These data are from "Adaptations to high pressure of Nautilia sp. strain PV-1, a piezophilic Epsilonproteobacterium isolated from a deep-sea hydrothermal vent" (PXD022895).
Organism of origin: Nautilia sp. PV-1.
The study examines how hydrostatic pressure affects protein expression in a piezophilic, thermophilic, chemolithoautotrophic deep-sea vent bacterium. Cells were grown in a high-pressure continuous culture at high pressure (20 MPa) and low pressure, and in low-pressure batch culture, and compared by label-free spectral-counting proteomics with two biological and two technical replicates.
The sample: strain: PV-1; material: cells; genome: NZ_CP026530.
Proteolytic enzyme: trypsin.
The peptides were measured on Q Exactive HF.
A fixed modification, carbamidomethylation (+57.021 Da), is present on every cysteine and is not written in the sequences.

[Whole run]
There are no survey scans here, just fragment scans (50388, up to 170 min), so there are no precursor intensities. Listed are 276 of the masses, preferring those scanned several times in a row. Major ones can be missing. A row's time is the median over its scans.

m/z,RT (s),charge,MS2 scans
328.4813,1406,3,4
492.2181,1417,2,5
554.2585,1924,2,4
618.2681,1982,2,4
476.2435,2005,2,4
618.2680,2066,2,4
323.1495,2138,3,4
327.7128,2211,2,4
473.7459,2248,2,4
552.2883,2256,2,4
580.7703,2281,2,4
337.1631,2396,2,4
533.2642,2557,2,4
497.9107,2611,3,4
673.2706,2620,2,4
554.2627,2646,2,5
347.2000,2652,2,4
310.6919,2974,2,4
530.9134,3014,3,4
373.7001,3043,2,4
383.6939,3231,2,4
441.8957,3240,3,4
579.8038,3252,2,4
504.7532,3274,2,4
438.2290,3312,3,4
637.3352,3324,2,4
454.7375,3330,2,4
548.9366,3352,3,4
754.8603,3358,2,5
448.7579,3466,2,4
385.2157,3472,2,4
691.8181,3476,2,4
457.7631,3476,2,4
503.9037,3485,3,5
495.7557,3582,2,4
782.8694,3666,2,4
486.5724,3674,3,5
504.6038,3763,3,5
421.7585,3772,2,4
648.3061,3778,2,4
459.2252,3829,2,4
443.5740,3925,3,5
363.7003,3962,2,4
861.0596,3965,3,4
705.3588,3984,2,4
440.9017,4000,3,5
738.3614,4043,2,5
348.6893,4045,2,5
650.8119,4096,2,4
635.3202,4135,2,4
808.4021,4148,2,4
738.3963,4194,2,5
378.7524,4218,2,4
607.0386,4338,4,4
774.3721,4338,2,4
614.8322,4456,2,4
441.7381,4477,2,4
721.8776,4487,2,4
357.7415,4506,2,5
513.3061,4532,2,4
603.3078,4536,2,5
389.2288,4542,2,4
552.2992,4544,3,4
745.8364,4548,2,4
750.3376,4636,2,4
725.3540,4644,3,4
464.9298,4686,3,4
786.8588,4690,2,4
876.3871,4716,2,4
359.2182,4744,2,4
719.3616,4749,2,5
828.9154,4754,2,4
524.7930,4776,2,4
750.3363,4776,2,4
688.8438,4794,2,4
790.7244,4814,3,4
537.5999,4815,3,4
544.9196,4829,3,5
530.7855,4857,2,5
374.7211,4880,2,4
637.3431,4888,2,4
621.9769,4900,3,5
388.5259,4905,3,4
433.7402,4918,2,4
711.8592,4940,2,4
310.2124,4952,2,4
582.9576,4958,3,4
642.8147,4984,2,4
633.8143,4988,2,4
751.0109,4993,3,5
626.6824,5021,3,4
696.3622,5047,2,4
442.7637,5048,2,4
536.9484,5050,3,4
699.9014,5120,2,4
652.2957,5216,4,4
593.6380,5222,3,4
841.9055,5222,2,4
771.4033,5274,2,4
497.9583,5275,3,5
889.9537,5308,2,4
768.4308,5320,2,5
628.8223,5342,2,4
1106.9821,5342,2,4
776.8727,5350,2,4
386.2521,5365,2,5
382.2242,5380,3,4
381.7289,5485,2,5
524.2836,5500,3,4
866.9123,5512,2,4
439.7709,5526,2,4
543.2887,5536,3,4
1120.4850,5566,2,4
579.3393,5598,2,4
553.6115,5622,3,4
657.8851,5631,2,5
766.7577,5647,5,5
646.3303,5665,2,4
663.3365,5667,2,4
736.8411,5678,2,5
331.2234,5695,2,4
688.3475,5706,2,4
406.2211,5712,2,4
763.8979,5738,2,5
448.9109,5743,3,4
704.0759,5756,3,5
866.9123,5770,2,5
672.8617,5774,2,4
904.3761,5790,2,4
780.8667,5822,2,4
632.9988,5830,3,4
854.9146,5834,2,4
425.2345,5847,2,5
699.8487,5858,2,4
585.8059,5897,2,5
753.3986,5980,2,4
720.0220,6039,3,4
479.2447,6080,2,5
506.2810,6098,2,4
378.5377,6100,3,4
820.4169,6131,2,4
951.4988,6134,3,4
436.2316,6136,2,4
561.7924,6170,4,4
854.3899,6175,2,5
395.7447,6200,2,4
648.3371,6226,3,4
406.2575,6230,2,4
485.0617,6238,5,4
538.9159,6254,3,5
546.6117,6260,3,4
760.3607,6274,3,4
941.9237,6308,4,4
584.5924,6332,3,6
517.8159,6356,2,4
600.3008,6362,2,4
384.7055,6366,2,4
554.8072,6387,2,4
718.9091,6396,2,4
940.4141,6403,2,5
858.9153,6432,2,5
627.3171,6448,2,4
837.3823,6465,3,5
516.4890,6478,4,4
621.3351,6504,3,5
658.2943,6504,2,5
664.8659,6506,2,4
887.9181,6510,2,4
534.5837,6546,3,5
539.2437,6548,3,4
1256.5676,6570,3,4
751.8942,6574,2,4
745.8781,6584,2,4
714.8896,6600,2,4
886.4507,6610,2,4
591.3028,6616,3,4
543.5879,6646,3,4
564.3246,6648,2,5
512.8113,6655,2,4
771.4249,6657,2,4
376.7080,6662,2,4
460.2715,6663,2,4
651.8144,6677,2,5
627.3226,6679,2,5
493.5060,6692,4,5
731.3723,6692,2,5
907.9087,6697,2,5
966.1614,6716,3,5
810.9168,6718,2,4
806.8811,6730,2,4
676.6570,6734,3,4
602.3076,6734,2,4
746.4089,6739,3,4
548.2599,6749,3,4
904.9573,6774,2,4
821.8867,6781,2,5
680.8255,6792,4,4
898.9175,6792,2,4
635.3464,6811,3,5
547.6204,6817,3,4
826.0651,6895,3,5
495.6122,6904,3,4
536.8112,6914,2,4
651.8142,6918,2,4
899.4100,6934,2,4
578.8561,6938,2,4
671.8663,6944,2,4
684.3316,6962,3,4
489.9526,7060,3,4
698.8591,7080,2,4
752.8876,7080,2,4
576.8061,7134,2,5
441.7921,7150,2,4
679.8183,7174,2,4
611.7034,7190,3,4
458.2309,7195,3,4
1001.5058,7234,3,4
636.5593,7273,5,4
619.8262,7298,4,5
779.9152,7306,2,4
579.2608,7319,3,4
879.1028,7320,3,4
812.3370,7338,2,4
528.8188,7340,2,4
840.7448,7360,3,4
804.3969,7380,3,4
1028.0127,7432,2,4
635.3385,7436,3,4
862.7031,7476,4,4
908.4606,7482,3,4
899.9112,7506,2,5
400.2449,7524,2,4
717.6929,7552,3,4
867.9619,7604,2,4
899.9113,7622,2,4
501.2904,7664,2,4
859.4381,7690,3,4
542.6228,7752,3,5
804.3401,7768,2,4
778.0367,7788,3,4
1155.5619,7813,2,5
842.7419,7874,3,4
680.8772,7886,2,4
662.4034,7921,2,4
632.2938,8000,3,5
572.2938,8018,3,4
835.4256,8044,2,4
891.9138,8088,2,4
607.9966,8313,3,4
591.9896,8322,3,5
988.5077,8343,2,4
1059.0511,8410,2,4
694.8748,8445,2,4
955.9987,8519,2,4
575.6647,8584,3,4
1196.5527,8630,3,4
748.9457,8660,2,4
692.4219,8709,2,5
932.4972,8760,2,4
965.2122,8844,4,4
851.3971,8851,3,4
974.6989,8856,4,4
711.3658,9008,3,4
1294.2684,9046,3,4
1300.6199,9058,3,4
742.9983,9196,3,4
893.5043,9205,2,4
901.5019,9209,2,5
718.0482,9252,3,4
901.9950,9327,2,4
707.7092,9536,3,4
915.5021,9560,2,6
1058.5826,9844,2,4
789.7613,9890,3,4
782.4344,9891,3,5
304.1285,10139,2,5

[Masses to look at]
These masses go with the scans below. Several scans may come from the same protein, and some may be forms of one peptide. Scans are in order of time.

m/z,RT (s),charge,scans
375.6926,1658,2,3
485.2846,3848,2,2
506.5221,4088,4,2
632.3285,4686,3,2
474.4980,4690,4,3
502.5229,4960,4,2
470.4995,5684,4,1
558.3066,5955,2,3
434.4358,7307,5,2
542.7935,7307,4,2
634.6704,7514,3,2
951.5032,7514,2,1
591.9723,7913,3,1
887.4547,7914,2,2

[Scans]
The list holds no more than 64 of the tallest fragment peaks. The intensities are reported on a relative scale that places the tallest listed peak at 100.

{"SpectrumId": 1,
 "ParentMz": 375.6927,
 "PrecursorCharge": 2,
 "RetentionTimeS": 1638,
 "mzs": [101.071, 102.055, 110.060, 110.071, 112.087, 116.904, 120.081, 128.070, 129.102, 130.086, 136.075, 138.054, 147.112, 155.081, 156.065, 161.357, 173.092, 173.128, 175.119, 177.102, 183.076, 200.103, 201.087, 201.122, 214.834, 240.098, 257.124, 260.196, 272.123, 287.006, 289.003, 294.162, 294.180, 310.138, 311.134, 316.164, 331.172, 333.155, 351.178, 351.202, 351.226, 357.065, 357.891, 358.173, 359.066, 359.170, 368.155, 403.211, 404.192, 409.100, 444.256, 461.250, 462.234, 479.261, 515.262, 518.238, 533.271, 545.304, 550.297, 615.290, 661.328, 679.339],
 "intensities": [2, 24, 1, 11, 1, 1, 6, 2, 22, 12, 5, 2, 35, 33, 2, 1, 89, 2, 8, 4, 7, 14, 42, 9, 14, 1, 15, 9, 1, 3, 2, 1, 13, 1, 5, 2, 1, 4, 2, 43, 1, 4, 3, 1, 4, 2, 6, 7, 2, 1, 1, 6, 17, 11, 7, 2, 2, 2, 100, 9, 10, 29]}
Marked peaks:
m/z 147.112: y1
m/z 294.180: y2
m/z 351.202: y3
m/z 479.261: y4
m/z 550.297: y5
m/z 679.339: y6
m/z 201.087: b2
m/z 272.123: b3
m/z 129.102: y1-H2O
m/z 130.086: y1-NH3
m/z 461.250: y4-H2O
m/z 462.234: y4-NH3
m/z 533.271: y5-NH3
m/z 661.328: y6-H2O
m/z 183.076: b2-H2O
m/z 173.092: a2
m/z 200.103: int(AQ)
m/z 257.124: int(AQG)
m/z 333.155: int(QGF)
m/z 404.192: int(AQGF)
m/z 101.071: immonium Q
m/z 102.055: immonium E
m/z 120.081: immonium F
Leading candidate: AEAQGFK [0.99]
Protein: Ketol-acid reductoisomerase (NADP(+)) (ilvC, B9LA88, Nautilia profundicola)

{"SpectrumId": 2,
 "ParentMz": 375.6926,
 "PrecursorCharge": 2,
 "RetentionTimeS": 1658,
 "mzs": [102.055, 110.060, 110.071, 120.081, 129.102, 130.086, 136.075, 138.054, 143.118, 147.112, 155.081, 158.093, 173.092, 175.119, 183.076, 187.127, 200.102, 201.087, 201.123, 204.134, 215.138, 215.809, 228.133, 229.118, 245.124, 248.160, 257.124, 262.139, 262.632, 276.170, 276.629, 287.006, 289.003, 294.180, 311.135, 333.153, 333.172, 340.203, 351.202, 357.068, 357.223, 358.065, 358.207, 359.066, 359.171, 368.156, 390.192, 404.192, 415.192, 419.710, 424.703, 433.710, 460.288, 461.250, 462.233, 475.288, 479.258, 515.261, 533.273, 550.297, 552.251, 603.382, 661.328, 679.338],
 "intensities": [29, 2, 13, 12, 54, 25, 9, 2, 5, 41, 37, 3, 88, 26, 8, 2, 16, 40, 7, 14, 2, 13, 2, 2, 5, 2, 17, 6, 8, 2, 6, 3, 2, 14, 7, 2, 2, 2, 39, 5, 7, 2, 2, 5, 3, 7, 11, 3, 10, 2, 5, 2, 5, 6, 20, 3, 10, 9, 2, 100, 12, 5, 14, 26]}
The same precursor as scan 1 and at about the same time. Shared peaks include scan 1's b2, y1, y2, y3, y4, y5 and y6.
Marked peaks:
m/z 147.112: y1
m/z 294.180: y2
m/z 351.202: y3
m/z 479.258: y4
m/z 550.297: y5
m/z 679.338: y6
m/z 201.087: b2
m/z 129.102: y1-H2O
m/z 130.086: y1-NH3
m/z 276.170: y2-H2O
m/z 461.250: y4-H2O
m/z 462.233: y4-NH3
m/z 533.273: y5-NH3
m/z 661.328: y6-H2O
m/z 183.076: b2-H2O
m/z 173.092: a2
m/z 200.102: int(AQ)
m/z 257.124: int(AQG)
m/z 333.153: int(QGF)
m/z 404.192: int(AQGF)
m/z 102.055: immonium E
m/z 120.081: immonium F
Leading candidate: AEAQGFK [0.99]
Protein: Ketol-acid reductoisomerase (NADP(+)) (ilvC, B9LA88, Nautilia profundicola)

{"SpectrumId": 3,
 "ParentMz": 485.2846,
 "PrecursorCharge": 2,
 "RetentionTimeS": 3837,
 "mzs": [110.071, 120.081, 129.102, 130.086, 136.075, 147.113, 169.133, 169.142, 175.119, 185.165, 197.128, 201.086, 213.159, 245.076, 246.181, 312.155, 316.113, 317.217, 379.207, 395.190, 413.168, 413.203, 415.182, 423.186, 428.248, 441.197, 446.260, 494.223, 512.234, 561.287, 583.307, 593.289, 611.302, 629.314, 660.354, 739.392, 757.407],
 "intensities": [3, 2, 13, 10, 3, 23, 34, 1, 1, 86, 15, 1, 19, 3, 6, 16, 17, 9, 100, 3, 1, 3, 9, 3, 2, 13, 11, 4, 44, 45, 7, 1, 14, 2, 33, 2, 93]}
Marked peaks:
m/z 147.113: y1
m/z 246.181: y2
m/z 317.217: y3
m/z 446.260: y4
m/z 561.287: y5
m/z 660.354: y6
m/z 757.407: y7
m/z 379.207: y7++
m/z 213.159: b2
m/z 129.102: y1-H2O
m/z 130.086: y1-NH3
m/z 428.248: y4-H2O
m/z 739.392: y7-H2O
m/z 185.165: a2
m/z 169.133: int(PV-CO)
m/z 197.128: int(PV)
m/z 201.086: int(EA)
m/z 245.076: int(DE)
m/z 312.155: int(PVD)
m/z 316.113: int(DEA)
m/z 415.182: int(VDEA)
m/z 441.197: int(PVDE)
m/z 512.234: int(PVDEA)
m/z 611.302: int(PVDEAV)
Leading candidate: VLPVDEAVK [0.99]
Protein: Ketol-acid reductoisomerase (NADP(+)) (ilvC, B9LA88, Nautilia profundicola)

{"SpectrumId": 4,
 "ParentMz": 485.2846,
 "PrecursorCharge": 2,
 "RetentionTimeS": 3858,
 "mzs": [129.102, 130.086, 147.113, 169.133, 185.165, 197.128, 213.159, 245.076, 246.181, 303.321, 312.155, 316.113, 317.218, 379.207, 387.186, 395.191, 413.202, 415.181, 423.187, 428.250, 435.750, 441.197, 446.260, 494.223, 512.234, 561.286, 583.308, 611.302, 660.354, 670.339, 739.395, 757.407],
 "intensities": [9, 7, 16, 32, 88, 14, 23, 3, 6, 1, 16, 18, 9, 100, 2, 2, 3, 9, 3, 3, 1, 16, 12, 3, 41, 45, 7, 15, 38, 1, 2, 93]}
The same precursor as scan 3 and at about the same time. The peaks in common include scan 3's y1, y2, y3, y4, y5, y6, y7 and y7++.
Marked peaks:
m/z 147.113: y1
m/z 246.181: y2
m/z 317.218: y3
m/z 446.260: y4
m/z 561.286: y5
m/z 660.354: y6
m/z 757.407: y7
m/z 379.207: y7++
m/z 435.750: y8++
m/z 213.159: b2
m/z 129.102: y1-H2O
m/z 130.086: y1-NH3
m/z 428.250: y4-H2O
m/z 739.395: y7-H2O
m/z 185.165: a2
m/z 169.133: int(PV-CO)
m/z 197.128: int(PV)
m/z 245.076: int(DE)
m/z 312.155: int(PVD)
m/z 316.113: int(DEA)
m/z 415.181: int(VDEA)
m/z 441.197: int(PVDE)
m/z 512.234: int(PVDEA)
m/z 611.302: int(PVDEAV)
Leading candidate: VLPVDEAVK [0.99]
Protein: Ketol-acid reductoisomerase (NADP(+)) (ilvC, B9LA88, Nautilia profundicola)

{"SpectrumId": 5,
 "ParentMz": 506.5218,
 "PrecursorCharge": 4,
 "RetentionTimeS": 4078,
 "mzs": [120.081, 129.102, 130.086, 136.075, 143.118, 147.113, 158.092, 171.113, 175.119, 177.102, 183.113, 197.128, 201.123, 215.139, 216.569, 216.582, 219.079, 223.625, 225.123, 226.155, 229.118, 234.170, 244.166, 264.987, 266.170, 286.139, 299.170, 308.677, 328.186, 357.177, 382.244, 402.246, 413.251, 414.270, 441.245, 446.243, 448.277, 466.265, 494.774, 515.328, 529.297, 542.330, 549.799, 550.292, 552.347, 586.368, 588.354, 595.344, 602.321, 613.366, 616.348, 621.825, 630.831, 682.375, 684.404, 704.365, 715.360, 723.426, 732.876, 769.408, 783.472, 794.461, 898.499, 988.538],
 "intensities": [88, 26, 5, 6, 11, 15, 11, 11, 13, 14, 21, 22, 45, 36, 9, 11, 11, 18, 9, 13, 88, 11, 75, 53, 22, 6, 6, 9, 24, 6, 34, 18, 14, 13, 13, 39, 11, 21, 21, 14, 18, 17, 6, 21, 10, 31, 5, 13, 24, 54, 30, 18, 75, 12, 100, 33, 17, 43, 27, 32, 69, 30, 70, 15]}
Marked peaks:
m/z 175.119: y1
m/z 402.246: y3
m/z 515.328: y4
m/z 586.368: y5
m/z 723.426: y6
m/z 794.461: y7
m/z 466.265: y8++
m/z 988.538: y9
m/z 494.774: y9++
m/z 602.321: y11++
m/z 630.831: y12++
m/z 704.365: y13++
m/z 732.876: y14++
m/z 446.243: b4
m/z 223.625: b4++
m/z 616.348: b6
m/z 308.677: b6++
m/z 158.092: y1-NH3
m/z 550.292: y10-NH3++
m/z 621.825: y12-H2O++
m/z 382.244: b4-CH4SO
m/z 552.347: b6-CH4SO
m/z 588.354: a6
m/z 299.170: int(ALN)
m/z 120.081: immonium F
Leading candidate: KVAM(+15.99)IGFGSQGHAHALNLR [0.99]
Protein: Ketol-acid reductoisomerase (NADP(+)) (ilvC, B9LA88, Nautilia profundicola)

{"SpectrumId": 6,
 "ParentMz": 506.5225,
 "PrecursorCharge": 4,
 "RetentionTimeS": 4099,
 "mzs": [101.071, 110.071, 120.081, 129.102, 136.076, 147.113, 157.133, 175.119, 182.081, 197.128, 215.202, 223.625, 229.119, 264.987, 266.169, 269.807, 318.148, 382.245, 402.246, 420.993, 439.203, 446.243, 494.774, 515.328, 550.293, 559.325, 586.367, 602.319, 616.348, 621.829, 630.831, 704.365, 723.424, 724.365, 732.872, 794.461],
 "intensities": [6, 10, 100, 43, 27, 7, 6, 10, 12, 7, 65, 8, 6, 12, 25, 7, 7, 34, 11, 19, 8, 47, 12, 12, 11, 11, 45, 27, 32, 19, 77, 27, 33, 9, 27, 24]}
The same precursor as scan 5 and at about the same time. Recurring here: scan 5's y5, y6, y7, y9++, y11++, y12++, y13++ and y14++.
Marked peaks:
m/z 175.119: y1
m/z 402.246: y3
m/z 515.328: y4
m/z 586.367: y5
m/z 723.424: y6
m/z 794.461: y7
m/z 494.774: y9++
m/z 602.319: y11++
m/z 630.831: y12++
m/z 704.365: y13++
m/z 732.872: y14++
m/z 446.243: b4
m/z 223.625: b4++
m/z 559.325: b5
m/z 616.348: b6
m/z 550.293: y10-NH3++
m/z 621.829: y12-H2O++
m/z 724.365: y14-NH3++
m/z 382.245: b4-CH4SO
m/z 318.148: int(VAM(+15.99))
m/z 101.071: immonium Q
m/z 110.071: immonium H
m/z 120.081: immonium F
Leading candidate: KVAM(+15.99)IGFGSQGHAHALNLR [0.99]
Protein: Ketol-acid reductoisomerase (NADP(+)) (ilvC, B9LA88, Nautilia profundicola)

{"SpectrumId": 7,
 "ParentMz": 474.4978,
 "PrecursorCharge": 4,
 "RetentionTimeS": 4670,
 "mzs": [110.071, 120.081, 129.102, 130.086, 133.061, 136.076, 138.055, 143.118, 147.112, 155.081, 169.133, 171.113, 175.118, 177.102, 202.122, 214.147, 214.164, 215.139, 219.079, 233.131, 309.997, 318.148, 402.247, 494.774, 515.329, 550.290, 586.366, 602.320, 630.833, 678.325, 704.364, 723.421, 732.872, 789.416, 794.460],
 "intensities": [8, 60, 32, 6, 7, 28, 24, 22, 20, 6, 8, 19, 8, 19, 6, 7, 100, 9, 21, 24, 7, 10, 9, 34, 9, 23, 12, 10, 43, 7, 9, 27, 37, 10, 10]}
Compared with scan 5, this peptide measures about 128.10 Da lighter. Recurring here: that scan's y5, y6, y7, y9++, y11++, y12++, y13++ and y14++. Shifted by that mass: that scan's b4 to 318.148 (b3 here).
Marked peaks:
m/z 175.118: y1
m/z 402.247: y3
m/z 515.329: y4
m/z 586.366: y5
m/z 723.421: y6
m/z 794.460: y7
m/z 494.774: y9++
m/z 602.320: y11++
m/z 630.833: y12++
m/z 704.364: y13++
m/z 732.872: y14++
m/z 789.416: y15++
m/z 171.113: b2
m/z 318.148: b3
m/z 550.290: y10-NH3++
m/z 143.118: a2
m/z 219.079: int(AM(+15.99))
m/z 110.071: immonium H
m/z 120.081: immonium F
Leading candidate: VAM(+15.99)IGFGSQGHAHALNLR [0.99]
Protein: Ketol-acid reductoisomerase (NADP(+)) (ilvC, B9LA88, Nautilia profundicola)

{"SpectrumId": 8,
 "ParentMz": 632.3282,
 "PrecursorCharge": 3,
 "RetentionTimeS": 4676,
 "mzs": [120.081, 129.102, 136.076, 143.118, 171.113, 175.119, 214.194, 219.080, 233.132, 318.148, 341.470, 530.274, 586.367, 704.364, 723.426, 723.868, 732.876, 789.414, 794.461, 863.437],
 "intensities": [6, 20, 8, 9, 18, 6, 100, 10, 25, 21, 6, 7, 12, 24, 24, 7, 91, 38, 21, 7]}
The same neutral mass as scan 7, at another charge and at about the same time. Recurring here: scan 7's b3, y1, y5, y6, y7, y13++, y14++ and y15++.
Marked peaks:
m/z 175.119: y1
m/z 586.367: y5
m/z 723.426: y6
m/z 794.461: y7
m/z 704.364: y13++
m/z 732.876: y14++
m/z 789.414: y15++
m/z 171.113: b2
m/z 318.148: b3
m/z 723.868: y14-H2O++
m/z 143.118: a2
m/z 219.080: int(AM(+15.99))
m/z 120.081: immonium F
Leading candidate: VAM(+15.99)IGFGSQGHAHALNLR [0.90]
Protein: Ketol-acid reductoisomerase (NADP(+)) (ilvC, B9LA88, Nautilia profundicola)

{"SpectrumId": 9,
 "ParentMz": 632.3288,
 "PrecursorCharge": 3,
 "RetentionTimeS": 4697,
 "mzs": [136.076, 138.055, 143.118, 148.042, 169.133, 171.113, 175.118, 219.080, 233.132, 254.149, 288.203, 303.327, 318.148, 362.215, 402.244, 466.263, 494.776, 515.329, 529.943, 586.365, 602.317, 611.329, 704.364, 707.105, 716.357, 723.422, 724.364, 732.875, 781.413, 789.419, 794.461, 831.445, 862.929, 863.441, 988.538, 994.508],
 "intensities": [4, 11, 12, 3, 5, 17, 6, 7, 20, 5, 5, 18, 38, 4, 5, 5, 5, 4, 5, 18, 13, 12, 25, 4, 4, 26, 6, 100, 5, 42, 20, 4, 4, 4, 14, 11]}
Same precursor as scan 8 and at about the same time. The peaks in common include that scan's b3, y1, y5, y6, y7, y13++, y14++ and y15++.
Marked peaks:
m/z 175.118: y1
m/z 288.203: y2
m/z 402.244: y3
m/z 515.329: y4
m/z 586.365: y5
m/z 723.422: y6
m/z 362.215: y6++
m/z 794.461: y7
m/z 466.263: y8++
m/z 988.538: y9
m/z 494.776: y9++
m/z 602.317: y11++
m/z 704.364: y13++
m/z 732.875: y14++
m/z 789.419: y15++
m/z 862.929: y16++
m/z 171.113: b2
m/z 318.148: b3
m/z 724.364: y14-NH3++
m/z 254.149: b3-CH4SO
m/z 143.118: a2
m/z 219.080: int(AM(+15.99))
Leading candidate: VAM(+15.99)IGFGSQGHAHALNLR [0.99]
Protein: Ketol-acid reductoisomerase (NADP(+)) (ilvC, B9LA88, Nautilia profundicola)

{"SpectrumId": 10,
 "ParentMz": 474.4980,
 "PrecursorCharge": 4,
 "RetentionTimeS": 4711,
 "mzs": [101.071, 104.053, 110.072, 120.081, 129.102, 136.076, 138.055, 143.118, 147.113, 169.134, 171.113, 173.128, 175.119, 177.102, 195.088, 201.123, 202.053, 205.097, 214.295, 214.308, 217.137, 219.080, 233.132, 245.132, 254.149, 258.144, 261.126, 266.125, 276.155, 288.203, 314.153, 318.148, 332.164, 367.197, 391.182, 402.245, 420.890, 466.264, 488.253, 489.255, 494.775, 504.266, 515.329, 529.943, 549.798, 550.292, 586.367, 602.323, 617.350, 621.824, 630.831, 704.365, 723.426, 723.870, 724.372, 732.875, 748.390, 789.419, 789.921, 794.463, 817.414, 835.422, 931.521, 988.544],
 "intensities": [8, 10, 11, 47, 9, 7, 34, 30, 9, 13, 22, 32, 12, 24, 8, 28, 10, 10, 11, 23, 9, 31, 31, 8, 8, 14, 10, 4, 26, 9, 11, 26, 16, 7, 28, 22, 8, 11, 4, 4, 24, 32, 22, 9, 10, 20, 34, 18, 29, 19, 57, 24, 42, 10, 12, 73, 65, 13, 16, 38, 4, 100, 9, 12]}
Same neutral mass as scan 8, at another charge. Recurring here: that scan's b3, y1, y5, y6, y7, y13++, y14++ and y15++.
Marked peaks:
m/z 175.119: y1
m/z 288.203: y2
m/z 402.245: y3
m/z 515.329: y4
m/z 586.367: y5
m/z 723.426: y6
m/z 794.463: y7
m/z 931.521: y8
m/z 466.264: y8++
m/z 988.544: y9
m/z 494.775: y9++
m/z 602.323: y11++
m/z 630.831: y12++
m/z 420.890: y12+++
m/z 704.365: y13++
m/z 732.875: y14++
m/z 789.419: y15++
m/z 171.113: b2
m/z 318.148: b3
m/z 488.253: b5
m/z 550.292: y10-NH3++
m/z 621.824: y12-H2O++
m/z 723.870: y14-H2O++
m/z 254.149: b3-CH4SO
m/z 143.118: a2
m/z 177.102: int(GF-CO)
m/z 195.088: int(GH)
m/z 205.097: int(GF)
m/z 219.080: int(AM(+15.99))
m/z 233.132: int(M(+15.99)I-CO)
m/z 261.126: int(M(+15.99)I)
m/z 266.125: int(GHA)
m/z 332.164: int(AM(+15.99)I)
m/z 101.071: immonium Q
m/z 104.053: immonium M
m/z 110.072: immonium H
m/z 120.081: immonium F
m/z 724.372: y14-H2O++ iso1
m/z 789.921: y15++ iso1
Leading candidate: VAM(+15.99)IGFGSQGHAHALNLR [0.99]
Protein: Ketol-acid reductoisomerase (NADP(+)) (ilvC, B9LA88, Nautilia profundicola)

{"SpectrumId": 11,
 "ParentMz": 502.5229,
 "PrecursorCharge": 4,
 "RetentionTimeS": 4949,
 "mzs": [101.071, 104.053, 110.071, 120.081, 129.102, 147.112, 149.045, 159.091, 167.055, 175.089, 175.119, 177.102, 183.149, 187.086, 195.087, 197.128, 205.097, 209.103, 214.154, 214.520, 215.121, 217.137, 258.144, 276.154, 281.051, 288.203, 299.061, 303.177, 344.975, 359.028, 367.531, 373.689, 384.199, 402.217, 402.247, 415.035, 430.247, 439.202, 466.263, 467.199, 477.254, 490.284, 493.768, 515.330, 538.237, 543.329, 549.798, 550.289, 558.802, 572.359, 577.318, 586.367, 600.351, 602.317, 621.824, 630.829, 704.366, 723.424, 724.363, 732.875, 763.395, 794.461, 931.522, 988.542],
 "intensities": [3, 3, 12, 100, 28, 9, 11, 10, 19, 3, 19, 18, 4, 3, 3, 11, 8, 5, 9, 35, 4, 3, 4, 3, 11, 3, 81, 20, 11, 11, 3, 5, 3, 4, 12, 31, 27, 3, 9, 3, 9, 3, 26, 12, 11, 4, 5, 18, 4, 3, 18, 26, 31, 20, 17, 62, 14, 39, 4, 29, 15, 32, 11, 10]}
Relative to scan 5, this peptide measures about 16.00 Da lighter. Shared peaks include scan 5's y6, y7, y8++, y9, y11++, y12++, y13++ and y14++. Moved by the same mass: that scan's b4 to 430.247, b6 to 600.351.
Marked peaks:
m/z 175.119: y1
m/z 288.203: y2
m/z 402.247: y3
m/z 515.330: y4
m/z 586.367: y5
m/z 723.424: y6
m/z 794.461: y7
m/z 931.522: y8
m/z 466.263: y8++
m/z 988.542: y9
m/z 558.802: y10++
m/z 602.317: y11++
m/z 630.829: y12++
m/z 704.366: y13++
m/z 732.875: y14++
m/z 430.247: b4
m/z 543.329: b5
m/z 600.351: b6
m/z 550.289: y10-NH3++
m/z 621.824: y12-H2O++
m/z 724.363: y14-NH3++
m/z 572.359: a6
m/z 177.102: int(GF-CO)
m/z 195.087: int(GH)
m/z 205.097: int(GF)
m/z 209.103: int(HA)
m/z 101.071: immonium Q
m/z 104.053: immonium M
m/z 110.071: immonium H
m/z 120.081: immonium F
Leading candidate: KVAMIGFGSQGHAHALNLR [0.99]
Protein: Ketol-acid reductoisomerase (NADP(+)) (ilvC, B9LA88, Nautilia profundicola)

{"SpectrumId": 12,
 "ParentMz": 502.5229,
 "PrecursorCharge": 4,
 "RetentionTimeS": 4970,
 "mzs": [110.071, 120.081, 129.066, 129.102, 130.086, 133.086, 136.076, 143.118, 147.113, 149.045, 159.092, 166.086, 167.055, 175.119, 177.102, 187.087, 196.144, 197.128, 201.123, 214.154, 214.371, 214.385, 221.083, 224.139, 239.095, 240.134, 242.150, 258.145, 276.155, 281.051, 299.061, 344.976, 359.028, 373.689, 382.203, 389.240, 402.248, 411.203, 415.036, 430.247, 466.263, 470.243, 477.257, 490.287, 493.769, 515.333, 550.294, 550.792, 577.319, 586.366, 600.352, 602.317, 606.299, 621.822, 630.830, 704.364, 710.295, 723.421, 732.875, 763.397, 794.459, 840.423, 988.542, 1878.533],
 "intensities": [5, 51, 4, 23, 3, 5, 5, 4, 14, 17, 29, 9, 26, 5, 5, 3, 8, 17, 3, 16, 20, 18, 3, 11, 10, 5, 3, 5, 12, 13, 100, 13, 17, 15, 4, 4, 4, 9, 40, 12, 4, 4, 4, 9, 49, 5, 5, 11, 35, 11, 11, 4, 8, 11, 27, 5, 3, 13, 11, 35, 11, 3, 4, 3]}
The same precursor as scan 11 and at about the same time. The peaks in common include that scan's y6, y7, y8++, y9, y11++, y12++, y13++ and y14++.
Marked peaks:
m/z 175.119: y1
m/z 402.248: y3
m/z 515.333: y4
m/z 586.366: y5
m/z 723.421: y6
m/z 794.459: y7
m/z 466.263: y8++
m/z 988.542: y9
m/z 602.317: y11++
m/z 630.830: y12++
m/z 704.364: y13++
m/z 732.875: y14++
m/z 430.247: b4
m/z 600.352: b6
m/z 550.294: y10-NH3++
m/z 621.822: y12-H2O++
m/z 110.071: immonium H
m/z 120.081: immonium F
Leading candidate: KVAMIGFGSQGHAHALNLR [0.99]
Protein: Ketol-acid reductoisomerase (NADP(+)) (ilvC, B9LA88, Nautilia profundicola)

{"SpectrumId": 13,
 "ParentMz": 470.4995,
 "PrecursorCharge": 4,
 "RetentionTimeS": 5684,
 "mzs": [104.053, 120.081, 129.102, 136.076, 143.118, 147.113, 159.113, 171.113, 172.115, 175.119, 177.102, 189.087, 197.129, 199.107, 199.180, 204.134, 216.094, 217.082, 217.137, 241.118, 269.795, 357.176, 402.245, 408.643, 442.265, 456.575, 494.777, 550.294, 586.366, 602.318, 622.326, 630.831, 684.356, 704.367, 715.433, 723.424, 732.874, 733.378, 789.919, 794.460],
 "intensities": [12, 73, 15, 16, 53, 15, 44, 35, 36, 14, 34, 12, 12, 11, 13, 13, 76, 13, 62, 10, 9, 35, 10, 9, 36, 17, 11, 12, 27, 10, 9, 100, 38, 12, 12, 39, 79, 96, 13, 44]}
Relative to scan 7, the neutral mass is about 15.99 Da lighter. Recurring here: that scan's y5, y6, y7, y9++, y11++, y12++, y13++ and y14++.
Marked peaks:
m/z 175.119: y1
m/z 402.245: y3
m/z 586.366: y5
m/z 723.424: y6
m/z 794.460: y7
m/z 494.777: y9++
m/z 602.318: y11++
m/z 630.831: y12++
m/z 704.367: y13++
m/z 732.874: y14++
m/z 171.113: b2
m/z 550.294: y10-NH3++
m/z 143.118: a2
m/z 104.053: immonium M
m/z 120.081: immonium F
m/z 733.378: y14++ iso1
Leading candidate: VAMIGFGSQGHAHALNLR [0.99]
Protein: Ketol-acid reductoisomerase (NADP(+)) (ilvC, B9LA88, Nautilia profundicola)

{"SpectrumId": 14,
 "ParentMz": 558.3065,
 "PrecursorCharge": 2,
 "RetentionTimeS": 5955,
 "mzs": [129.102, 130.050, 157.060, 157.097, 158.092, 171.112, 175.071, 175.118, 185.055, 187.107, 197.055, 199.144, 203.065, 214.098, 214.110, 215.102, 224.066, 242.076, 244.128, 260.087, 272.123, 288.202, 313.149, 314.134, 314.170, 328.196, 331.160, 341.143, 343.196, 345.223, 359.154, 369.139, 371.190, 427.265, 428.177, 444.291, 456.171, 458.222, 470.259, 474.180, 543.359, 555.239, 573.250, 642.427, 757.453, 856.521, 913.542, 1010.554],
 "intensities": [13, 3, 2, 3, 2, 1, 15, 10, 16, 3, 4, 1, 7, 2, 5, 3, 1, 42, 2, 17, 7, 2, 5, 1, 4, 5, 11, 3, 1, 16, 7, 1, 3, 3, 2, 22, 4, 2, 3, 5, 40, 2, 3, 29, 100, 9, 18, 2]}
Marked peaks:
m/z 175.118: y1
m/z 288.202: y2
m/z 345.223: y3
m/z 444.291: y4
m/z 543.359: y5
m/z 642.427: y6
m/z 757.453: y7
m/z 856.521: y8
m/z 913.542: y9
m/z 203.065: b2
m/z 260.087: b3
m/z 359.154: b4
m/z 474.180: b5
m/z 573.250: b6
m/z 158.092: y1-NH3
m/z 328.196: y3-NH3
m/z 427.265: y4-NH3
m/z 185.055: b2-H2O
m/z 242.076: b3-H2O
m/z 341.143: b4-H2O
m/z 456.171: b5-H2O
m/z 555.239: b6-H2O
m/z 175.071: a2
m/z 331.160: a4
m/z 129.102: int(GV-CO)
m/z 157.097: int(GV)
m/z 171.112: int(GL)
m/z 187.107: int(VD-CO)
m/z 199.144: int(VV)
m/z 215.102: int(VD)
m/z 244.128: int(SGV)
m/z 272.123: int(GVD)
m/z 314.170: int(VDV)
m/z 371.190: int(GVDV)
Leading candidate: DSGVDVVVGLR [0.99]
Protein: Ketol-acid reductoisomerase (NADP(+)) (ilvC, B9LA88, Nautilia profundicola)

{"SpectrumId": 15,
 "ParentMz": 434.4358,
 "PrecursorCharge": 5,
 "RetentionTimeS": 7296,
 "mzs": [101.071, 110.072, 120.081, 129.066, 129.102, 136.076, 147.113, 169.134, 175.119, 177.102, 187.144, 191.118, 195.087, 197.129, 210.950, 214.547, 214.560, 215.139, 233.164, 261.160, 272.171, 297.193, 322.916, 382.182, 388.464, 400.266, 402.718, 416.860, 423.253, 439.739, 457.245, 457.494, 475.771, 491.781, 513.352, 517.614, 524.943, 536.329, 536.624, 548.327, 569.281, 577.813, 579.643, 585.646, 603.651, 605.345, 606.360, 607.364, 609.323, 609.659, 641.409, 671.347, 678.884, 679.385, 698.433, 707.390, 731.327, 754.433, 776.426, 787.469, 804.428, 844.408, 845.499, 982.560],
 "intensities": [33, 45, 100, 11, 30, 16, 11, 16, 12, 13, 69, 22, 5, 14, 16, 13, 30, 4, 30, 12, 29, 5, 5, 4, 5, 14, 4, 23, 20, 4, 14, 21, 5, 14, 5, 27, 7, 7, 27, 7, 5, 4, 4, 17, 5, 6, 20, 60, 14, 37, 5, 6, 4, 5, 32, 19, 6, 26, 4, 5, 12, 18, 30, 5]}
Marked peaks:
m/z 175.119: y1
m/z 272.171: y2
m/z 400.266: y3
m/z 513.352: y4
m/z 641.409: y5
m/z 698.433: y6
m/z 845.499: y7
m/z 423.253: y7++
m/z 982.560: y8
m/z 491.781: y8++
m/z 548.327: y9++
m/z 605.345: y10++
m/z 678.884: y11++
m/z 707.390: y12++
m/z 517.614: y13+++
m/z 804.428: y14++
m/z 536.624: y14+++
m/z 585.646: y15+++
m/z 609.323: y16+++
m/z 129.066: b2
m/z 101.071: a2
m/z 187.144: int(TI-CO)
m/z 195.087: int(GH)
m/z 197.129: int(TI-H2O)
m/z 215.139: int(TI)
m/z 110.072: immonium H
m/z 120.081: immonium F
m/z 679.385: y11++ iso1
Leading candidate: GATIAFGHGFNIHFGQIKPR [0.99]
Protein: Ketol-acid reductoisomerase (NADP(+)) (ilvC, B9LA88, Nautilia profundicola)

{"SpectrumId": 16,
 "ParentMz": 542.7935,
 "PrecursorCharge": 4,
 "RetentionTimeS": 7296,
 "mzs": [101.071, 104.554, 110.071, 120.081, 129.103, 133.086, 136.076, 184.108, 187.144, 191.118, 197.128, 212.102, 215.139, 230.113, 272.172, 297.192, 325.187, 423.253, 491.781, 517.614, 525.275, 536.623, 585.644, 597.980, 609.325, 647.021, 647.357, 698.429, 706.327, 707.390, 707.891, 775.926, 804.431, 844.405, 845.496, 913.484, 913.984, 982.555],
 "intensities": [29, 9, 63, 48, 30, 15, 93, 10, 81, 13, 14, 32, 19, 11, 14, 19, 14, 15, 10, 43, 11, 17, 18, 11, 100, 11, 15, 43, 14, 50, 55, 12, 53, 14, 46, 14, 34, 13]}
The same neutral mass as scan 15, at another charge and at about the same time. Shared peaks include that scan's y8, y8++, y12++, y13+++, y14++, y14+++, y15+++ and y16+++.
Marked peaks:
m/z 272.172: y2
m/z 698.429: y6
m/z 845.496: y7
m/z 423.253: y7++
m/z 982.555: y8
m/z 491.781: y8++
m/z 707.390: y12++
m/z 775.926: y13++
m/z 517.614: y13+++
m/z 804.431: y14++
m/z 536.623: y14+++
m/z 585.644: y15+++
m/z 913.484: y16++
m/z 609.325: y16+++
m/z 647.021: y17+++
m/z 230.113: b3
m/z 212.102: b3-H2O
m/z 325.187: b4-H2O
m/z 101.071: a2
m/z 187.144: int(TI-CO)
m/z 197.128: int(TI-H2O)
m/z 215.139: int(TI)
m/z 110.071: immonium H
m/z 120.081: immonium F
m/z 647.357: y17+++ iso1
m/z 707.891: y12++ iso1
Leading candidate: GATIAFGHGFNIHFGQIKPR [0.99]
Protein: Ketol-acid reductoisomerase (NADP(+)) (ilvC, B9LA88, Nautilia profundicola)

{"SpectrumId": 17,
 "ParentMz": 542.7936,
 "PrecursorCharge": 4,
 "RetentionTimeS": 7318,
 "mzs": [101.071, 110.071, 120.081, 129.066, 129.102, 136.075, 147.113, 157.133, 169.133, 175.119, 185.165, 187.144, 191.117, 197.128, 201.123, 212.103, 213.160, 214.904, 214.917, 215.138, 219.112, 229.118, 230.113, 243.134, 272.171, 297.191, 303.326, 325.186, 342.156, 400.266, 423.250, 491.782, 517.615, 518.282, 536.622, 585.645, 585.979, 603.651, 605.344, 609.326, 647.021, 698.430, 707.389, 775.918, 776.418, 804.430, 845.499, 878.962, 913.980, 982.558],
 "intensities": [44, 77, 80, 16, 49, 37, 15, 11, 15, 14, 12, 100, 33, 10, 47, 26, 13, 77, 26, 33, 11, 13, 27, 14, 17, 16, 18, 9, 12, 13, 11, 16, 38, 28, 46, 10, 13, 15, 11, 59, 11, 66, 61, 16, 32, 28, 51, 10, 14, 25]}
Same precursor as scan 16 and at about the same time. Recurring here: scan 16's y12++, y13++, y13+++, y14++, y14+++, y15+++, y16+++ and y17+++.
Marked peaks:
m/z 175.119: y1
m/z 272.171: y2
m/z 400.266: y3
m/z 698.430: y6
m/z 845.499: y7
m/z 423.250: y7++
m/z 982.558: y8
m/z 491.782: y8++
m/z 605.344: y10++
m/z 707.389: y12++
m/z 775.918: y13++
m/z 517.615: y13+++
m/z 804.430: y14++
m/z 536.622: y14+++
m/z 585.645: y15+++
m/z 609.326: y16+++
m/z 647.021: y17+++
m/z 129.066: b2
m/z 230.113: b3
m/z 212.103: b3-H2O
m/z 325.186: b4-H2O
m/z 101.071: a2
m/z 187.144: int(TI-CO)
m/z 191.117: int(AF-CO)
m/z 197.128: int(TI-H2O)
m/z 215.138: int(TI)
m/z 219.112: int(AF)
m/z 342.156: int(FGH)
m/z 110.071: immonium H
m/z 120.081: immonium F
m/z 585.979: y15+++ iso1
Leading candidate: GATIAFGHGFNIHFGQIKPR [0.99]
Protein: Ketol-acid reductoisomerase (NADP(+)) (ilvC, B9LA88, Nautilia profundicola)

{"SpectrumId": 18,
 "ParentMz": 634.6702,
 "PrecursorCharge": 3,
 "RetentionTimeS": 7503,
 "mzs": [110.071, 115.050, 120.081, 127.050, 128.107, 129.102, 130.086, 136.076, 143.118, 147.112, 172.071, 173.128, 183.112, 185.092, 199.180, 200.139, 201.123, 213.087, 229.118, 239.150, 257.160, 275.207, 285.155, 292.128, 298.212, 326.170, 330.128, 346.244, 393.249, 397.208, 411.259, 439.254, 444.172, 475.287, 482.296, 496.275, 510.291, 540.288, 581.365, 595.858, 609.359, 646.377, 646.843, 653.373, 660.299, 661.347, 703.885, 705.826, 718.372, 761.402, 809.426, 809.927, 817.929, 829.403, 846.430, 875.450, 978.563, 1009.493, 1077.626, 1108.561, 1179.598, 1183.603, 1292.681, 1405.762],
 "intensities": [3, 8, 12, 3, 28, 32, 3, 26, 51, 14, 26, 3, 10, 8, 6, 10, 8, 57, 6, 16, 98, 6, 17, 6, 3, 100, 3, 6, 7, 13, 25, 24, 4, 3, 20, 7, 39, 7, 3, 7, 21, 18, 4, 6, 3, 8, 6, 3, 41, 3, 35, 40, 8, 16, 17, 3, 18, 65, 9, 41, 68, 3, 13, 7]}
Marked peaks:
m/z 147.112: y1
m/z 275.207: y2
m/z 346.244: y3
m/z 475.287: y4
m/z 661.347: y6
m/z 718.372: y7
m/z 846.430: y8
m/z 1009.493: y9
m/z 1108.561: y10
m/z 1179.598: y11
m/z 1292.681: y12
m/z 646.843: y12++
m/z 1405.762: y13
m/z 809.426: y15++
m/z 115.050: b2
m/z 172.071: b3
m/z 285.155: b4
m/z 129.102: y1-H2O
m/z 130.086: y1-NH3
m/z 829.403: y8-NH3
m/z 257.160: a4
m/z 298.212: int(LIA)
m/z 326.170: int(IPD)
m/z 330.128: int(EEA)
m/z 439.254: int(IPDL)
m/z 510.291: int(PDLIA)
m/z 609.359: int(PDLIAV)
m/z 136.076: immonium Y
m/z 809.927: y15++ iso1
Leading candidate: GGGIPDLIAVYQGGEEAKK [0.99]
Protein: Ketol-acid reductoisomerase (NADP(+)) (ilvC, B9LA88, Nautilia profundicola)

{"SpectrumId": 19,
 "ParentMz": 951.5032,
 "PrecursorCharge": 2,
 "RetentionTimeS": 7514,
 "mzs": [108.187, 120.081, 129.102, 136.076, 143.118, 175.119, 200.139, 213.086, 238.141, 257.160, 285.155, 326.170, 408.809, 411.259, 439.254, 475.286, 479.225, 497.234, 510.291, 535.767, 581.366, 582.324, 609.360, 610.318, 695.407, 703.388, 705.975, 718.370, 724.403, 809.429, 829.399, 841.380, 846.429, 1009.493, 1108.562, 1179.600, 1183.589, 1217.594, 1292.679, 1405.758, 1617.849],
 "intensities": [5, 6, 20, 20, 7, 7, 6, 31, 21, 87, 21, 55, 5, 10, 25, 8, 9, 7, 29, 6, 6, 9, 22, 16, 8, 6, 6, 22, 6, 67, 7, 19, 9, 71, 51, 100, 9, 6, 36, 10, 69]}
Same neutral mass as scan 18, in a different charge state and at about the same time. Shared peaks include that scan's y7, y8, y9, y10, y11, y12, y13 and y15++.
Marked peaks:
m/z 475.286: y4
m/z 718.370: y7
m/z 846.429: y8
m/z 1009.493: y9
m/z 1108.562: y10
m/z 1179.600: y11
m/z 1292.679: y12
m/z 1405.758: y13
m/z 703.388: y13++
m/z 1617.849: y15
m/z 809.429: y15++
m/z 285.155: b4
m/z 497.234: b6
m/z 610.318: b7
m/z 129.102: y1-H2O
m/z 829.399: y8-NH3
m/z 479.225: b6-H2O
m/z 257.160: a4
m/z 582.324: a7
m/z 200.139: int(AK)
m/z 213.086: int(PD)
m/z 326.170: int(IPD)
m/z 439.254: int(IPDL)
m/z 510.291: int(PDLIA)
m/z 609.360: int(PDLIAV)
m/z 136.076: immonium Y
Leading candidate: GGGIPDLIAVYQGGEEAKK [0.99]
Protein: Ketol-acid reductoisomerase (NADP(+)) (ilvC, B9LA88, Nautilia profundicola)

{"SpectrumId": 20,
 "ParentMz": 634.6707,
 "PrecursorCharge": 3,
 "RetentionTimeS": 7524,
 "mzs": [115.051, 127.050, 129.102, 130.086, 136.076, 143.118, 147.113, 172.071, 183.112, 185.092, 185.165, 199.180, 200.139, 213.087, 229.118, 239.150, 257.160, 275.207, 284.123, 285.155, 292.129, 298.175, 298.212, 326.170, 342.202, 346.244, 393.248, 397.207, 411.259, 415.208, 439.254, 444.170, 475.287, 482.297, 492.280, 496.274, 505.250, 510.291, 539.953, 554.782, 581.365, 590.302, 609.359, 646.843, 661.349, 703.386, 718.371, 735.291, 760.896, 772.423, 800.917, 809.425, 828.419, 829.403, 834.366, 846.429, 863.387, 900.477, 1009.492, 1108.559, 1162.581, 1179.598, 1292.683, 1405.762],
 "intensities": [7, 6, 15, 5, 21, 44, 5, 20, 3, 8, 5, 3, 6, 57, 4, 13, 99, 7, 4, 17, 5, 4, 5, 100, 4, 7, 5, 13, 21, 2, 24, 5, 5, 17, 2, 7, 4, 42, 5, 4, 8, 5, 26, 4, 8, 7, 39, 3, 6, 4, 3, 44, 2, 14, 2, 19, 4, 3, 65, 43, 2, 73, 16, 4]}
Same precursor as scan 18 and at about the same time. Shared peaks include scan 18's y8, y9, y10, y11, y12, y12++, y13 and y15++.
Marked peaks:
m/z 147.113: y1
m/z 275.207: y2
m/z 346.244: y3
m/z 475.287: y4
m/z 661.349: y6
m/z 718.371: y7
m/z 846.429: y8
m/z 1009.492: y9
m/z 505.250: y9++
m/z 1108.559: y10
m/z 554.782: y10++
m/z 1179.598: y11
m/z 590.302: y11++
m/z 1292.683: y12
m/z 646.843: y12++
m/z 1405.762: y13
m/z 703.386: y13++
m/z 760.896: y14++
m/z 809.425: y15++
m/z 115.051: b2
m/z 172.071: b3
m/z 285.155: b4
m/z 129.102: y1-H2O
m/z 130.086: y1-NH3
m/z 828.419: y8-H2O
m/z 829.403: y8-NH3
m/z 415.208: y8-NH3++
m/z 1162.581: y11-NH3
m/z 800.917: y15-NH3++
m/z 257.160: a4
m/z 185.092: int(PD-CO)
m/z 200.139: int(AK)
m/z 213.087: int(PD)
m/z 229.118: int(DL)
m/z 292.129: int(YQ)
m/z 298.212: int(LIA)
m/z 326.170: int(IPD)
m/z 342.202: int(DLI)
m/z 439.254: int(IPDL)
m/z 510.291: int(PDLIA)
m/z 609.359: int(PDLIAV)
m/z 136.076: immonium Y
Leading candidate: GGGIPDLIAVYQGGEEAKK [0.99]
Protein: Ketol-acid reductoisomerase (NADP(+)) (ilvC, B9LA88, Nautilia profundicola)

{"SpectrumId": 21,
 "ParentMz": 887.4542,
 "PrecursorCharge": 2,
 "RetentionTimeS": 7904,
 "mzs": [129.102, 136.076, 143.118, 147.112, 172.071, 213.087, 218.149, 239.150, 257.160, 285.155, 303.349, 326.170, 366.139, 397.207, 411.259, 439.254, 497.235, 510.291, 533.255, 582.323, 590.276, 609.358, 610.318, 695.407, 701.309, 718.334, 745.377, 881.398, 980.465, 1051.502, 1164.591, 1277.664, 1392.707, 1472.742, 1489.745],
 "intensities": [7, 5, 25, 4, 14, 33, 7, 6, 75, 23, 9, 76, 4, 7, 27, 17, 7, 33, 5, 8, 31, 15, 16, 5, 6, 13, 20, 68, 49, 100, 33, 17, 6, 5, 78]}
Against scan 18, the neutral mass is about 128.09 Da lighter. Shared peaks include scan 18's b3, b4 and y1. Moved by the same mass: that scan's y3 to 218.149 (y2 here), y6 to 533.255 (y5 here), y7 to 590.276 (y6 here), y8 to 718.334 (y7 here), y9 to 881.398 (y8 here).
Marked peaks:
m/z 147.112: y1
m/z 218.149: y2
m/z 533.255: y5
m/z 590.276: y6
m/z 718.334: y7
m/z 881.398: y8
m/z 980.465: y9
m/z 1051.502: y10
m/z 1164.591: y11
m/z 1277.664: y12
m/z 1392.707: y13
m/z 1489.745: y14
m/z 745.377: y14++
m/z 172.071: b3
m/z 285.155: b4
m/z 497.235: b6
m/z 610.318: b7
m/z 129.102: y1-H2O
m/z 701.309: y7-NH3
m/z 257.160: a4
m/z 582.323: a7
m/z 213.087: int(PD)
m/z 326.170: int(IPD)
m/z 439.254: int(IPDL)
m/z 510.291: int(PDLIA)
m/z 609.358: int(PDLIAV)
m/z 136.076: immonium Y
Leading candidate: GGGIPDLIAVYQGGEEAK [0.99]
Protein: Ketol-acid reductoisomerase (NADP(+)) (ilvC, B9LA88, Nautilia profundicola)

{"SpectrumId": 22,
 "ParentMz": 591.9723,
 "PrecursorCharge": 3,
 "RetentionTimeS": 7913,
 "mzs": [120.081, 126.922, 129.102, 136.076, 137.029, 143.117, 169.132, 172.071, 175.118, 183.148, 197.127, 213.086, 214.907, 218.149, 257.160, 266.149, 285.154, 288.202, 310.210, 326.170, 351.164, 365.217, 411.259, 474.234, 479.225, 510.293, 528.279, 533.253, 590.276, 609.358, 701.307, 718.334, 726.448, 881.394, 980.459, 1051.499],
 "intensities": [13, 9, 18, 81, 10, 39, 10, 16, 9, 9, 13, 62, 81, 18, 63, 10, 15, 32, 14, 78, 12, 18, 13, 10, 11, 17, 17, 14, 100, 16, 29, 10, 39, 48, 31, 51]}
Same neutral mass as scan 21, at another charge and at about the same time. Shared peaks include scan 21's b4, y2, y5, y6, y7, y8, y9 and y10.
Marked peaks:
m/z 218.149: y2
m/z 533.253: y5
m/z 590.276: y6
m/z 718.334: y7
m/z 881.394: y8
m/z 980.459: y9
m/z 1051.499: y10
m/z 172.071: b3
m/z 285.154: b4
m/z 129.102: y1-H2O
m/z 701.307: y7-NH3
m/z 479.225: b6-H2O
m/z 257.160: a4
m/z 213.086: int(PD)
m/z 326.170: int(IPD)
m/z 510.293: int(PDLIA)
m/z 609.358: int(PDLIAV)
m/z 136.076: immonium Y
Leading candidate: GGGIPDLIAVYQGGEEAK [0.99]
Protein: Ketol-acid reductoisomerase (NADP(+)) (ilvC, B9LA88, Nautilia profundicola)

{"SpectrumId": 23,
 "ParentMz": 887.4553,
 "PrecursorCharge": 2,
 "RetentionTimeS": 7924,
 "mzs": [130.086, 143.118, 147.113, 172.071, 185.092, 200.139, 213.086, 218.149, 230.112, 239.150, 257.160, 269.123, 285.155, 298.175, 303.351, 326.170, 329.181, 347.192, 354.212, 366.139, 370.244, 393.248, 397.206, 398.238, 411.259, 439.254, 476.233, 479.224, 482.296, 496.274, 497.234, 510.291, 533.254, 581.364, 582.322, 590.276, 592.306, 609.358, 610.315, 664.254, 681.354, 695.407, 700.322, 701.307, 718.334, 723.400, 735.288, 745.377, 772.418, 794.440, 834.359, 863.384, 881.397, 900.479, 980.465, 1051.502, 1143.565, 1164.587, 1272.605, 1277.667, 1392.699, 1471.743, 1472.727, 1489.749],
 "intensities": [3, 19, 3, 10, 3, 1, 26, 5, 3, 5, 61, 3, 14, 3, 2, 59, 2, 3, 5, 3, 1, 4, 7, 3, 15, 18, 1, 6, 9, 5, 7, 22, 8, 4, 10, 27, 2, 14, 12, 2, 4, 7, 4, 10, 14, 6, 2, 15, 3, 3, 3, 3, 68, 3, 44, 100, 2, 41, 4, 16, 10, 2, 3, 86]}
The same neutral mass as scan 22, in a different charge state and at about the same time. Recurring here: scan 22's b4, y2, y5, y6, y7, y8, y9 and y10.
Marked peaks:
m/z 147.113: y1
m/z 218.149: y2
m/z 347.192: y3
m/z 476.233: y4
m/z 533.254: y5
m/z 590.276: y6
m/z 718.334: y7
m/z 881.397: y8
m/z 980.465: y9
m/z 1051.502: y10
m/z 1164.587: y11
m/z 1277.667: y12
m/z 1392.699: y13
m/z 1489.749: y14
m/z 745.377: y14++
m/z 172.071: b3
m/z 285.155: b4
m/z 497.234: b6
m/z 610.315: b7
m/z 723.400: b8
m/z 794.440: b9
m/z 130.086: y1-NH3
m/z 200.139: y2-H2O
m/z 329.181: y3-H2O
m/z 700.322: y7-H2O
m/z 701.307: y7-NH3
m/z 863.384: y8-H2O
m/z 1471.743: y14-H2O
m/z 1472.727: y14-NH3
m/z 479.224: b6-H2O
m/z 592.306: b7-H2O
m/z 257.160: a4
m/z 582.322: a7
m/z 695.407: a8
m/z 185.092: int(PD-CO)
m/z 213.086: int(PD)
m/z 326.170: int(IPD)
m/z 439.254: int(IPDL)
m/z 510.291: int(PDLIA)
m/z 609.358: int(PDLIAV)
Leading candidate: GGGIPDLIAVYQGGEEAK [0.99]
Protein: Ketol-acid reductoisomerase (NADP(+)) (ilvC, B9LA88, Nautilia profundicola)

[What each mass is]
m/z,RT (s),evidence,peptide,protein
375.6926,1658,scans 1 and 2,AEAQGFK,ilvC
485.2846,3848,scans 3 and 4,VLPVDEAVK,ilvC
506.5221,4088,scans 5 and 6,KVAM(+15.99)IGFGSQGHAHALNLR,ilvC
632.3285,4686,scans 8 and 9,VAM(+15.99)IGFGSQGHAHALNLR,ilvC
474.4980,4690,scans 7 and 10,VAM(+15.99)IGFGSQGHAHALNLR,ilvC
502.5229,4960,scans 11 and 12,KVAMIGFGSQGHAHALNLR,ilvC
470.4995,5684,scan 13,VAMIGFGSQGHAHALNLR,ilvC
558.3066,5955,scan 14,DSGVDVVVGLR,ilvC
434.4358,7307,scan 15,GATIAFGHGFNIHFGQIKPR,ilvC
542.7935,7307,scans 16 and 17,GATIAFGHGFNIHFGQIKPR,ilvC
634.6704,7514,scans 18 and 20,GGGIPDLIAVYQGGEEAKK,ilvC
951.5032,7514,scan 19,GGGIPDLIAVYQGGEEAKK,ilvC
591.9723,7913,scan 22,GGGIPDLIAVYQGGEEAK,ilvC
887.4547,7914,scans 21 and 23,GGGIPDLIAVYQGGEEAK,ilvC

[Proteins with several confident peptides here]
- Scans 1, 2, 3, 4, 5, 6, 7, 8, 9, 10, 11, 12, 13, 14, 15, 16, 17, 18, 19, 20, 21, 22 and 23: 8 peptides of Ketol-acid reductoisomerase (NADP(+)) (ilvC, B9LA88, Nautilia profundicola). These scans cover residues 20-49, 58-73, 102-121 and 145-163 of its 339 residues.